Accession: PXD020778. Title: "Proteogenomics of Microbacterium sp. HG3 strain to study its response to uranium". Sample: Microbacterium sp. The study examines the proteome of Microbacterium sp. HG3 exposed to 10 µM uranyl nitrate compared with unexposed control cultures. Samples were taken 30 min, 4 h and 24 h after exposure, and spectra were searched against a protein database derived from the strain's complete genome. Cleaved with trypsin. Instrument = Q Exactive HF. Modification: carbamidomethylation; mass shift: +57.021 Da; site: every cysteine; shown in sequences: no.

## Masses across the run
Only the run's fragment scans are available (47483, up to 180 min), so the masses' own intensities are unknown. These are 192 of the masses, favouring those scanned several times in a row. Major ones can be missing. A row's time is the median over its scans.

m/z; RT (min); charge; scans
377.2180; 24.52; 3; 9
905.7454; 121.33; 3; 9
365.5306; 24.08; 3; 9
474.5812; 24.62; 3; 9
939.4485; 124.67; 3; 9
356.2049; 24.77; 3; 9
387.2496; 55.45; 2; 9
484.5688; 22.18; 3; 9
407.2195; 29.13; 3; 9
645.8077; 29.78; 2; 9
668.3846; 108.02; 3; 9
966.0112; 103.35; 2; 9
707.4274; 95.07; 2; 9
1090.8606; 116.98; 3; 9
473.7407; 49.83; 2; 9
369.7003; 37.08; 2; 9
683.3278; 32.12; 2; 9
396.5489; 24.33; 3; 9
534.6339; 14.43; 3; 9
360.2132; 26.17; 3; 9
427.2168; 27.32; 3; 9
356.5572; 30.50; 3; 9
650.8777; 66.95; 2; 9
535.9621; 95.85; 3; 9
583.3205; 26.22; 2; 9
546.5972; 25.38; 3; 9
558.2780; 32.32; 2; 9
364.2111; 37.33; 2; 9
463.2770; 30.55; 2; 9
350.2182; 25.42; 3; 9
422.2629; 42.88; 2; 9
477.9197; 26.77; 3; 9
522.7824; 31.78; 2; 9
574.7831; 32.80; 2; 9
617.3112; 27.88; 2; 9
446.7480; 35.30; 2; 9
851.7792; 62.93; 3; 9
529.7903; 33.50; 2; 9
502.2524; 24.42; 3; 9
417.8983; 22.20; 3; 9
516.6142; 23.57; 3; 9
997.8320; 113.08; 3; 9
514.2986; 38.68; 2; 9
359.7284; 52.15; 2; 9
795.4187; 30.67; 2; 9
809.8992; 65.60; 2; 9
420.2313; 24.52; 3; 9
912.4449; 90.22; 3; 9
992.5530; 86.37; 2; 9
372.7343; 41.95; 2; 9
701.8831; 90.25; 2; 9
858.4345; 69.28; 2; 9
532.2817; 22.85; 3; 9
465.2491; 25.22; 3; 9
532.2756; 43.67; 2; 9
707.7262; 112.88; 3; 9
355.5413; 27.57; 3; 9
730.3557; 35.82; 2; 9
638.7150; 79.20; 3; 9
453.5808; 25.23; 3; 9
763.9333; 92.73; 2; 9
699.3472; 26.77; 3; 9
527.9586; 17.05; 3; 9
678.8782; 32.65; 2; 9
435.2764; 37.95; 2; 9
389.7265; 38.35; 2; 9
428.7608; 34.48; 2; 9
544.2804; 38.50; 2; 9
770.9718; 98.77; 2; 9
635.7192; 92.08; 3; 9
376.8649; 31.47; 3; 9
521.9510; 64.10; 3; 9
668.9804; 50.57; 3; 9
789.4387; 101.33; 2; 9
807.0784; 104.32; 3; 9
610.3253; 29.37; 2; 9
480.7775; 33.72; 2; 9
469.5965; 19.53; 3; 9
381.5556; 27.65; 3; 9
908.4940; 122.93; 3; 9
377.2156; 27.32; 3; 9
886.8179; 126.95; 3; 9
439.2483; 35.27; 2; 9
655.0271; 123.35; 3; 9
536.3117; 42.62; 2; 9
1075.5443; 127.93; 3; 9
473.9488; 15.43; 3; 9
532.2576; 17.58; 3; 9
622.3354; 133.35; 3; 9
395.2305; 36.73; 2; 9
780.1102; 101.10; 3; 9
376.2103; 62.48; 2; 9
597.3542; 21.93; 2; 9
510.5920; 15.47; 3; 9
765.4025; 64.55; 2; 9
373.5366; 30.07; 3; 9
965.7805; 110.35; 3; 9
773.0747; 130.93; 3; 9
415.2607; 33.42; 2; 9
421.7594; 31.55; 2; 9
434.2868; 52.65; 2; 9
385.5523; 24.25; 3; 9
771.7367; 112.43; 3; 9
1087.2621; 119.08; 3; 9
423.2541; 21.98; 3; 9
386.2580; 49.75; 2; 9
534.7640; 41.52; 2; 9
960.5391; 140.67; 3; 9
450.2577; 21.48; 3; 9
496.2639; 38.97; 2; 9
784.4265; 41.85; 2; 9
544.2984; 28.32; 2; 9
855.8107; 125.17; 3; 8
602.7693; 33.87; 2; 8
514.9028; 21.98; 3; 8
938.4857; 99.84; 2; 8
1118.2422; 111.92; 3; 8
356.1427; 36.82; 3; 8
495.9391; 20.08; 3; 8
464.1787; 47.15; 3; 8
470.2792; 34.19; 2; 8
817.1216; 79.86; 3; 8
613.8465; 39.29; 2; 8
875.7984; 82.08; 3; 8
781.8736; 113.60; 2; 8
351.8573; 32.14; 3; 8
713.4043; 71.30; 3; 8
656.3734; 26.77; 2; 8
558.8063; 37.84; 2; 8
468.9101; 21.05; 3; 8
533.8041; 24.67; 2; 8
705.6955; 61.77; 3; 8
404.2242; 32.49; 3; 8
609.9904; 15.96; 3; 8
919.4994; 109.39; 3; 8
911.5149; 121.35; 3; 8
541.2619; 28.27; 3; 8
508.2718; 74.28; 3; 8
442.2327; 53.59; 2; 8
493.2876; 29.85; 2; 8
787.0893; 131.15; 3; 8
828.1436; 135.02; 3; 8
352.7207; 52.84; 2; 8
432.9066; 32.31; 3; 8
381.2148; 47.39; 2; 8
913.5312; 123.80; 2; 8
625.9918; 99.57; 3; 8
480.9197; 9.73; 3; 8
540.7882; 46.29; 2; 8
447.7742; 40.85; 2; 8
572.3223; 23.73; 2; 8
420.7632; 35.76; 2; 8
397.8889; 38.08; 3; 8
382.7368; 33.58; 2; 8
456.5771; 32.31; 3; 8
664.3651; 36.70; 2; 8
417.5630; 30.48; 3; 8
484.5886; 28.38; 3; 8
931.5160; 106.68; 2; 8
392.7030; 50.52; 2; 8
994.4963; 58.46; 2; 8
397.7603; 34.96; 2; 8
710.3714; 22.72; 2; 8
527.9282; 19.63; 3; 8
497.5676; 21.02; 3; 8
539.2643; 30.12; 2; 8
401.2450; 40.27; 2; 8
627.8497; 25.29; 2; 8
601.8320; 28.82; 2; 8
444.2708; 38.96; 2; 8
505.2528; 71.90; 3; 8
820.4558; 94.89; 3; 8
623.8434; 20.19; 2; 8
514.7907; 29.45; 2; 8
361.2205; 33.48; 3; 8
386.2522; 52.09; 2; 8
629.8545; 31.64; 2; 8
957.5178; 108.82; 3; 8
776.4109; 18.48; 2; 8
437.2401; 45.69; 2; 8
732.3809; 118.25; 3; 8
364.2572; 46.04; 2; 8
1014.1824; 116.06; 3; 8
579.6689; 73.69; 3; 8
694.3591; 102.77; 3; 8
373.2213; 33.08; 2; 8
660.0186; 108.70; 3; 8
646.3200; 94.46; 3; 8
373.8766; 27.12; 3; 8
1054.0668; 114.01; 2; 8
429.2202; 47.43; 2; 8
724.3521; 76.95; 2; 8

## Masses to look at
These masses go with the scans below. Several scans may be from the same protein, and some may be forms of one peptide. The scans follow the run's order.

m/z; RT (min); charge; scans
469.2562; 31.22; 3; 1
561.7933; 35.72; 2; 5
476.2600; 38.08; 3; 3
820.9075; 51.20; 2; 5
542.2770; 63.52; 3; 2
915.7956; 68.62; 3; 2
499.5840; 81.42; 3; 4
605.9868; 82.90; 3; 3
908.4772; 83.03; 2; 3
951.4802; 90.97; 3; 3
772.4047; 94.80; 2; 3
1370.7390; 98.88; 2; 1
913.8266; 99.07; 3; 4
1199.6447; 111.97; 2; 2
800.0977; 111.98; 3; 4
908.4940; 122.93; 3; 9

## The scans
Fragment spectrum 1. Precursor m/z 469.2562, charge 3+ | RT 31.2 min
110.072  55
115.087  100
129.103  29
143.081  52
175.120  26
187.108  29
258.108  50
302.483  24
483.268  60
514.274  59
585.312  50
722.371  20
Fragment ions:
175.120 y1 +R
514.274 y5
585.312 y6 +A
722.371 y7 +H
143.081 b2 +AA
258.108 b3 +D
115.087 a2
110.072 immonium H
Call: AADVITLHAPGGQR
Posterior probability: 0.90
Alternative assignments: none found

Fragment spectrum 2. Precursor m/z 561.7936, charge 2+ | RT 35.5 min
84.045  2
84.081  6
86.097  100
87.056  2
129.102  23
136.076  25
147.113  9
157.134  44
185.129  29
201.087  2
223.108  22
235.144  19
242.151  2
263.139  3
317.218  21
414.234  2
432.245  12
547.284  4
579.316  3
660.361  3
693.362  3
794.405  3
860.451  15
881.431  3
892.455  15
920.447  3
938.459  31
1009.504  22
Fragment ions:
147.113 y1 +K
317.218 y3 +GI
432.245 y4 +N[Deamidated]
579.316 y5 +F
693.362 y6 +N
794.405 y7 +T
881.431 y8 +S
938.459 y9 +G
1009.504 y10 +A
185.129 b2 +IA
242.151 b3 +G
129.102 y1-H2O
414.234 y4-H2O
920.447 y9-H2O
157.134 a2
84.081 immonium K-NH3
86.097 immonium L/I
87.056 immonium N
Call: IAGSTNFN[Deamidated]GIK
Posterior probability: 0.99
Alternative assignments: none found

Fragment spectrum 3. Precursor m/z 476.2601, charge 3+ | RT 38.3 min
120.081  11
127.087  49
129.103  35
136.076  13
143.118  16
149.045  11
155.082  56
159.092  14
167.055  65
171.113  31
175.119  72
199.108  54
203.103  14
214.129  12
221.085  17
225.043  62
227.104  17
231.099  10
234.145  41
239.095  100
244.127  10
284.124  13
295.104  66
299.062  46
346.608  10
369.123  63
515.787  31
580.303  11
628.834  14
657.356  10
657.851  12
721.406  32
Fragment ions:
175.119 y1 +R
515.787 y9²⁺
580.303 y10²⁺ +E
628.834 y11²⁺ +P
171.113 b2 +IG
143.118 a2
Call: IGPEGVATELRER
Posterior probability: 0.90
Alternative assignments: none found

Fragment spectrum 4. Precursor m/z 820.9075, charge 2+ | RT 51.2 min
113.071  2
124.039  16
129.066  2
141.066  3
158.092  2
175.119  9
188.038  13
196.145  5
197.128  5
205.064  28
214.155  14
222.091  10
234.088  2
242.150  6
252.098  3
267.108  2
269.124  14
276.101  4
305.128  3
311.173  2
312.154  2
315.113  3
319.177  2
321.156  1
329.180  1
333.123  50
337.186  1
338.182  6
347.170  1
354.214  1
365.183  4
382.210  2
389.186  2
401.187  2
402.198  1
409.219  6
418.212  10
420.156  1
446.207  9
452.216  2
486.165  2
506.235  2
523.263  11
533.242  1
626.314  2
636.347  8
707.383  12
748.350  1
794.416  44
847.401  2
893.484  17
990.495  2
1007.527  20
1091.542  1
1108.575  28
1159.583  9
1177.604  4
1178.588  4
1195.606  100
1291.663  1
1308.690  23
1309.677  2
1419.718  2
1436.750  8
Fragment ions:
175.119 y1 +R
338.182 y2 +Y
409.219 y3 +A
523.263 y4 +N
636.347 y5 +L
707.383 y6 +A
794.416 y7 +S
893.484 y8 +V
1007.527 y9 +N
1108.575 y10 +T
1195.606 y11 +S
1308.690 y12 +I
1436.750 y13 +Q
205.064 b2 +GM[Oxidation]
333.123 b3 +Q
446.207 b4 +I
533.242 b5 +S
847.401 b8 +TNV
158.092 y1-NH3
321.156 y2-NH3
506.235 y4-NH3
990.495 y9-NH3
1091.542 y10-NH3
1177.604 y11-H2O
1178.588 y11-NH3
1291.663 y12-NH3
1419.718 y13-NH3
141.066 b2-CH4SO
269.124 b3-CH4SO
315.113 b3-H2O
382.210 b4-CH4SO
305.128 a3
418.212 a4
214.155 QI-CO internal
242.150 QI internal
276.101 M[Oxidation]Q internal
311.173 QIS-H2O internal
329.180 QIS internal
389.186 M[Oxidation]QI internal
402.198 STNV internal
Call: GM[Oxidation]QISTNVSALNAYR
Posterior probability: 0.99
Alternative assignments: none found

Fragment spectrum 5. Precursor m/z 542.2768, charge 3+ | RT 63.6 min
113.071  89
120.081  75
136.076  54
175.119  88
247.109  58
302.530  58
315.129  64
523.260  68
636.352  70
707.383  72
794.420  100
Compared with scan 4, this peptide measures about 15.99 Da lighter. The peaks in common include that scan's y1, y4, y5, y6 and y7.
Fragment ions:
175.119 y1 +R
523.260 y4 +NAY
636.352 y5 +L
707.383 y6 +A
794.420 y7 +S
136.076 immonium Y
Call: GMQISTNVSALNAYR
Posterior probability: 0.90
Alternative assignments: none found

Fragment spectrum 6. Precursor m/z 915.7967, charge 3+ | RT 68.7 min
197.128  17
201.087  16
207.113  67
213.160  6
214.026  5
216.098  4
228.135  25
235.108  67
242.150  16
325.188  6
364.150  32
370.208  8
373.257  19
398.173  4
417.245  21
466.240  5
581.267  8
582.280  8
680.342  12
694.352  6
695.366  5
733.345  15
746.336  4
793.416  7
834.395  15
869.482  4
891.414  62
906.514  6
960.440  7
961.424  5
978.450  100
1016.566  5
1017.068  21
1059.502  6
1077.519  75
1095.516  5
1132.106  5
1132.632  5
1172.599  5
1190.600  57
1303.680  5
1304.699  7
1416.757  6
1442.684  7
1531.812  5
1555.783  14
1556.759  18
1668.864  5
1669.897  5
Fragment ions:
417.245 y3 +IER
733.345 y6 +NSD
834.395 y7 +T
891.414 y8 +G
978.450 y9 +S
1190.600 y11 +IV
1303.680 y12 +I
1416.757 y13 +L
1531.812 y14 +D
235.108 b2 +YA
364.150 b3 +E
1077.519 b10
1442.684 b13 +HDL
1555.783 b14 +I
1668.864 b15 +I
960.440 y9-H2O
961.424 y9-NH3
1172.599 y11-H2O
746.336 b7-NH3
1059.502 b10-H2O
207.113 a2
201.087 AE internal
213.160 IV internal
216.098 NT internal
Call: YAEANTIVTNHDLIIVSGTNSDIER
Posterior probability: 0.99
Alternative assignments: none found

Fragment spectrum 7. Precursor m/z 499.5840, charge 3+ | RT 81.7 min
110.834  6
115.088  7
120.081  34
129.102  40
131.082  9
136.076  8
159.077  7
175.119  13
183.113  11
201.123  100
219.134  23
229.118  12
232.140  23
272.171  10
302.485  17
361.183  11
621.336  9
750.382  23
Fragment ions:
175.119 y1 +R
232.140 y2 +G
361.183 y3 +E
621.336 y5 +FI
750.382 y6 +E
229.118 b2 +DL
201.123 a2
120.081 immonium F
Call: DLENFKEFIEGR
Posterior probability: 0.99
Alternative assignments: none found

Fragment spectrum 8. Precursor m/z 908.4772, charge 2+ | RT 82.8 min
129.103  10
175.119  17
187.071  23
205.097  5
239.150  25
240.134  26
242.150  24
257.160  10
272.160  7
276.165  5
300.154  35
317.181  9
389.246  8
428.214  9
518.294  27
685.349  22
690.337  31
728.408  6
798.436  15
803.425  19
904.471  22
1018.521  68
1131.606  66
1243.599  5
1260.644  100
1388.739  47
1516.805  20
Fragment ions:
175.119 y1 +R
276.165 y2 +T
389.246 y3 +L
518.294 y4 +E
690.337 y6 +GD
803.425 y7 +L
904.471 y8 +T
1018.521 y9 +N
1131.606 y10 +I
1260.644 y11 +E
1388.739 y12 +K
1516.805 y13 +Q
187.071 b2 +DA
300.154 b3 +I
428.214 b4 +Q
685.349 b6 +KE
798.436 b7 +I
1243.599 y11-NH3
272.160 a3
242.150 IQ internal
257.160 QK internal
Call: DAIQKEINTLGDELTR
Posterior probability: 0.99
Alternative assignments: none found

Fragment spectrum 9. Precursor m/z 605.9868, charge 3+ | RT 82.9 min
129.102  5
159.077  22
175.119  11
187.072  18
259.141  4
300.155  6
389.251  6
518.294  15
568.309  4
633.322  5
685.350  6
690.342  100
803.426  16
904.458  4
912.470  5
Same neutral mass as scan 8, in a different charge state and at about the same time. The peaks in common include that scan's b2, b3, b6, y1, y3, y4, y6 and y7.
Fragment ions:
175.119 y1 +R
389.251 y3 +LT
518.294 y4 +E
633.322 y5 +D
690.342 y6 +G
803.426 y7 +L
187.072 b2 +DA
300.155 b3 +I
685.350 b6 +QKE
912.470 b8 +IN
259.141 y2-NH3
159.077 a2
Call: DAIQKEINTLGDELTR
Posterior probability: 0.99
Alternative assignments: none found

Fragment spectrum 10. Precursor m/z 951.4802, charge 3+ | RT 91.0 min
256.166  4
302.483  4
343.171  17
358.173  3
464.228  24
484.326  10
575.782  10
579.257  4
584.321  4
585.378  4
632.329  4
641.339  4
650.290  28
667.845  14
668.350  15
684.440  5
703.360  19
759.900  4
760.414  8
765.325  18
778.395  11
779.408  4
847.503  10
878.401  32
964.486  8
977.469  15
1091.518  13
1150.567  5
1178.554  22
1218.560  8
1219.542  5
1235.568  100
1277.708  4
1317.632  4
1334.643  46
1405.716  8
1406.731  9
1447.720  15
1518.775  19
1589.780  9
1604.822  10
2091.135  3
Fragment ions:
464.228 y4
579.257 y5 +D
650.290 y6 +A
765.325 y7 +D
878.401 y8 +I
977.469 y9 +V
1091.518 y10 +N
1178.554 y11 +S
1235.568 y12 +G
1334.643 y13 +V
1447.720 y14 +L
1589.780 y16 +AA
343.171 b3 +RAD
584.321 b6 +GIA
641.339 b7 +G
778.395 b8 +H
964.486 b10 +SV
1150.567 b12 +GE
575.782 b12²⁺
632.329 b13²⁺ +I
667.845 b14²⁺ +A
1405.716 b15 +A
703.360 b15²⁺
1518.775 b16 +L
759.900 b16²⁺
1218.560 y12-NH3
1317.632 b14-NH3
256.166 IAA internal
358.173 VGSN internal
668.350 b14²⁺ iso1
1406.731 b15 iso1
Call: RADGIAGHSVGEIAALVGSNVIDADTGMR
Posterior probability: 0.99
Alternative assignments: none found

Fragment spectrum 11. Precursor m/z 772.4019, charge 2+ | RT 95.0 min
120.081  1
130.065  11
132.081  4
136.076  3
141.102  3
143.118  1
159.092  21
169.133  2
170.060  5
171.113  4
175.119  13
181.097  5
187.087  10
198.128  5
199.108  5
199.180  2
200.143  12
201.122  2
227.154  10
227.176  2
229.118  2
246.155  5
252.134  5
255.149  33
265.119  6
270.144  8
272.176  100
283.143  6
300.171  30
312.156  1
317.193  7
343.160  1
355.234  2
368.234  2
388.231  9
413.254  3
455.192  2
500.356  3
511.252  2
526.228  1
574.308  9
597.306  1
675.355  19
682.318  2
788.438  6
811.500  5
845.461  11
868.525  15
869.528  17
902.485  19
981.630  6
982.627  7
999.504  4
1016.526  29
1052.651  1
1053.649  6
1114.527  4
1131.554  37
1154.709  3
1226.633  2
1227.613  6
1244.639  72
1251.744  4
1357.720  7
Fragment ions:
175.119 y1 +R
246.155 y2 +A
317.193 y3 +A
388.231 y4 +A
574.308 y5 +W
675.355 y6 +T
788.438 y7 +L
845.461 y8 +G
902.485 y9 +G
1016.526 y10 +N
1131.554 y11 +D
1244.639 y12 +L
1357.720 y13 +I
300.171 b2 +WI
413.254 b3 +L
1227.613 b11
999.504 y10-NH3
1114.527 y11-NH3
1226.633 y12-H2O
682.318 b6-NH3
272.176 a2
143.118 GL-CO internal
171.113 GL internal
199.180 IL-CO internal
201.122 LD-CO internal
227.176 IL internal
229.118 LD internal
343.160 LDN internal
159.092 immonium W
Call: WILDNGGLTWAAAR
Posterior probability: 0.99
Alternative assignments: none found
Likely co-fragmented peptide: EYPTAIGPVDLLVR (2+, m/z 771.93): y4 500.356, y7 811.500, y8 868.525, y10 1052.651

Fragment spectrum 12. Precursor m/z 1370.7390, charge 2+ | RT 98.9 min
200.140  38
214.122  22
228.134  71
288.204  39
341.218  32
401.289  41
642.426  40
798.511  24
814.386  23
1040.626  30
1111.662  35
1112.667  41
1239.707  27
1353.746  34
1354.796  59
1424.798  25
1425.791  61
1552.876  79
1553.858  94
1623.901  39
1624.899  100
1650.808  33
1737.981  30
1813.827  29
Fragment ions:
288.204 y2 +LR
401.289 y3 +L
642.426 y5 +LQ
798.511 y7 +GV
1040.626 y9 +NQ
1111.662 y10 +A
1239.707 y11 +Q
1353.746 y12 +N
1424.798 y13 +A
1552.876 y14 +Q
1623.901 y15 +A
228.134 b2 +NI
341.218 b3 +L
200.140 a2
1112.667 y10 iso1
1425.791 y13 iso1
1624.899 y15 iso1
Call: NILSQAGTAM[Oxidation]LAQANQANQGVLQLLR selected as M+1
Posterior probability: 0.98
Alternative assignments: none found

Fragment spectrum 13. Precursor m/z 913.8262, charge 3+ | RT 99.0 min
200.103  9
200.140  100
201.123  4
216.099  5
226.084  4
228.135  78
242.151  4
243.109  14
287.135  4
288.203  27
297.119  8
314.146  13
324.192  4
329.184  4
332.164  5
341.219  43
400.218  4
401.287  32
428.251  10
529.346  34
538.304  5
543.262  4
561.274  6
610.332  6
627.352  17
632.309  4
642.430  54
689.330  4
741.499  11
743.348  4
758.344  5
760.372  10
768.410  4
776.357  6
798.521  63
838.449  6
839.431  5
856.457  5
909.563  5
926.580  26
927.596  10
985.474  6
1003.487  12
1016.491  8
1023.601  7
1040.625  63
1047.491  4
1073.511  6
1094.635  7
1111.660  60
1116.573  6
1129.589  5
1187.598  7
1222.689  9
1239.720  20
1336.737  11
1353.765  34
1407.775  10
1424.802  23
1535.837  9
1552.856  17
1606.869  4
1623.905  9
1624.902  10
Fragment ions:
288.203 y2 +LR
401.287 y3 +L
529.346 y4 +Q
642.430 y5 +L
741.499 y6 +V
798.521 y7 +G
926.580 y8 +Q
1040.625 y9 +N
1111.660 y10 +A
1239.720 y11 +Q
1353.765 y12 +N
1424.802 y13 +A
1552.856 y14 +Q
1623.905 y15 +A
228.135 b2 +NI
341.219 b3 +L
428.251 b4 +S
627.352 b6 +QA
856.457 b9 +GTA
1003.487 b10 +M[Oxidation]
1116.573 b11 +L
1023.601 y9-NH3
1094.635 y10-NH3
1222.689 y11-NH3
1336.737 y12-NH3
1407.775 y13-NH3
1535.837 y14-NH3
1606.869 y15-NH3
324.192 b3-NH3
538.304 b5-H2O
838.449 b9-H2O
839.431 b9-NH3
985.474 b10-H2O
200.140 a2
200.103 QA internal
201.123 LS internal
216.099 SQ internal
242.151 LQ internal
243.109 NQ internal
287.135 SQA internal
314.146 QAN internal
329.184 LSQ internal
332.164 AM[Oxidation]L internal
400.218 LSQA internal
1624.902 y15 iso1
Call: NILSQAGTAM[Oxidation]LAQANQANQGVLQLLR
Posterior probability: 0.99
Alternative assignments: none found

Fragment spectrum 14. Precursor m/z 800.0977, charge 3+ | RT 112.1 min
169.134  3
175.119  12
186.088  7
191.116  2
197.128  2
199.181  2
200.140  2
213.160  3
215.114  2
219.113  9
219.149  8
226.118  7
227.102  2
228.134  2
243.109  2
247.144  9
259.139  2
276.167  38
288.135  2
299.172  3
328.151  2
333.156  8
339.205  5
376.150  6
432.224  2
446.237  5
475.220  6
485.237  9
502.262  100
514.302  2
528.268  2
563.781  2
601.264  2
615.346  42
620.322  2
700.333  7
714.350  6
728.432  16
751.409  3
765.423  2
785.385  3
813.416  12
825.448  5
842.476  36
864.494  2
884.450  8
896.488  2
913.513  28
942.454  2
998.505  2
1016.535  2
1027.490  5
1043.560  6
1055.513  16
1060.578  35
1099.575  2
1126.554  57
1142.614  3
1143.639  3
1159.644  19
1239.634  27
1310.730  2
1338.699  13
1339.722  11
Fragment ions:
175.119 y1 +R
276.167 y2 +T
502.262 y4 +PE
615.346 y5 +L
728.432 y6 +L
842.476 y7 +N
913.513 y8 +A
1060.578 y9 +F
1159.644 y10 +V
197.128 b2 +VP
475.220 b4 +YD
700.333 b6 +PQ
813.416 b7 +I
884.450 b8 +A
998.505 b10 +GG
1055.513 b11 +G
1126.554 b12 +A
1239.634 b13 +I
1338.699 b14 +V
259.139 y2-NH3
485.237 y4-NH3
299.172 y5-H2O²⁺
825.448 y7-NH3
896.488 y8-NH3
1043.560 y9-NH3
1142.614 y10-NH3
169.134 a2
186.088 AN internal
191.116 FA-CO internal
200.140 NL-CO internal
213.160 IV internal
219.113 FA internal
219.149 VF-CO internal
226.118 PQ internal
227.102 PE internal
228.134 NL internal
243.109 AGGG internal
247.144 VF internal
328.151 PET internal
333.156 FAN internal
339.205 PQI internal
376.150 PYD internal
432.224 VFAN internal
446.237 FANL internal
601.264 PYDPQ internal
714.350 PYDPQI internal
Call: VPYDPQIAGGGAIVFANLLPETR
Posterior probability: 0.99
Alternative assignments: none found

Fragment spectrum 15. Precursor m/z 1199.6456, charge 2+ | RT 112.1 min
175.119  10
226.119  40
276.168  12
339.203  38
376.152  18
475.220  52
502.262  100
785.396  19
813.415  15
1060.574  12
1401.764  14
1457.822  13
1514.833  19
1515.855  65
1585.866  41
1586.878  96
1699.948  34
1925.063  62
The same neutral mass as scan 14, at another charge and at about the same time. Recurring here: scan 14's b4, b7, y1, y2, y4 and y9.
Fragment ions:
175.119 y1 +R
276.168 y2 +T
502.262 y4 +PE
1060.574 y9
1457.822 y14
1514.833 y15 +G
1585.866 y16 +A
475.220 b4
813.415 b7 +PQI
226.119 PQ internal
339.203 PQI internal
376.152 PYD internal
Call: VPYDPQIAGGGAIVFANLLPETR
Posterior probability: 0.90
Alternative assignments: none found

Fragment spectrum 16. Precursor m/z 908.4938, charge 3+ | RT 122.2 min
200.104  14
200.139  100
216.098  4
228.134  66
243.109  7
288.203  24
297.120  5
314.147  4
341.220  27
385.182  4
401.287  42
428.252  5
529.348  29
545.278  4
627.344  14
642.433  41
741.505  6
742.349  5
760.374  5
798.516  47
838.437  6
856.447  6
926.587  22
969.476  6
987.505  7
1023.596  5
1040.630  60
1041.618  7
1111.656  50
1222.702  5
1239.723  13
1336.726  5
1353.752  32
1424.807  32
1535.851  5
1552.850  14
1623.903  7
Against scan 13, this peptide measures about 16.00 Da lighter. The peaks in common include that scan's y8, y9, y10, y11, y12, y13, y14 and y15. Moved by the same mass: that scan's b10 to 987.505.
Fragment ions:
288.203 y2 +LR
401.287 y3 +L
529.348 y4 +Q
642.433 y5 +L
741.505 y6 +V
798.516 y7 +G
926.587 y8 +Q
1040.630 y9 +N
1111.656 y10 +A
1239.723 y11 +Q
1353.752 y12 +N
1424.807 y13 +A
1552.850 y14 +Q
1623.903 y15 +A
228.134 b2 +NI
341.220 b3 +L
428.252 b4 +S
627.344 b6 +QA
856.447 b9 +GTA
987.505 b10 +M
1023.596 y9-NH3
1222.702 y11-NH3
1336.726 y12-NH3
1535.851 y14-NH3
838.437 b9-H2O
969.476 b10-H2O
200.139 a2
200.104 QA internal
216.098 SQ internal
243.109 NQ internal
314.147 QAN internal
385.182 AQAN internal
Call: NILSQAGTAMLAQANQANQGVLQLLR
Posterior probability: 0.99
Alternative assignments: none found

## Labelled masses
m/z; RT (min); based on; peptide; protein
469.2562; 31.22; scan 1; AADVITLHAPGGQR; -
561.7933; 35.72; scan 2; IAGSTNFN[Deamidated]GIK; Flagellin (A0AAD3X1E7)
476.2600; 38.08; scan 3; IGPEGVATELRER; -
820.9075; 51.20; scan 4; GM[Oxidation]QISTNVSALNAYR; Flagellin (A0AAD3X1E7)
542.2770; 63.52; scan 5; GMQISTNVSALNAYR; Flagellin (A0AAD3X1E7)
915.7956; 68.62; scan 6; YAEANTIVTNHDLIIVSGTNSDIER; TrkA family potassium uptake protein (A0ACD4B7L0)
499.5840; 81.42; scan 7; DLENFKEFIEGR; -
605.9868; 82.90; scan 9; DAIQKEINTLGDELTR; Flagellin (A0AAD3X1E7)
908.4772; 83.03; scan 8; DAIQKEINTLGDELTR; Flagellin (A0AAD3X1E7)
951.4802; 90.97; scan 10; RADGIAGHSVGEIAALVGSNVIDADTGMR; -
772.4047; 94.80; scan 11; WILDNGGLTWAAAR; -
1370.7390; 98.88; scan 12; NILSQAGTAM[Oxidation]LAQANQANQGVLQLLR selected as M+1; Flagellin (A0AAD3X1E7)
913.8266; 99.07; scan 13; NILSQAGTAM[Oxidation]LAQANQANQGVLQLLR; Flagellin (A0AAD3X1E7)
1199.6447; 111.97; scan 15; VPYDPQIAGGGAIVFANLLPETR; -
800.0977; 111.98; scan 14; VPYDPQIAGGGAIVFANLLPETR; -
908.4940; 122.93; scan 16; NILSQAGTAMLAQANQANQGVLQLLR; Flagellin (A0AAD3X1E7)

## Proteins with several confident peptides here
- Scans 2, 4, 5, 8, 9, 12, 13 and 16: 4 peptides of Flagellin (F6W70_14100, A0AAD3X1E7, Microbacterium maritypicum). These scans cover residues 2-16, 110-136 and 251-276 of its 276 residues.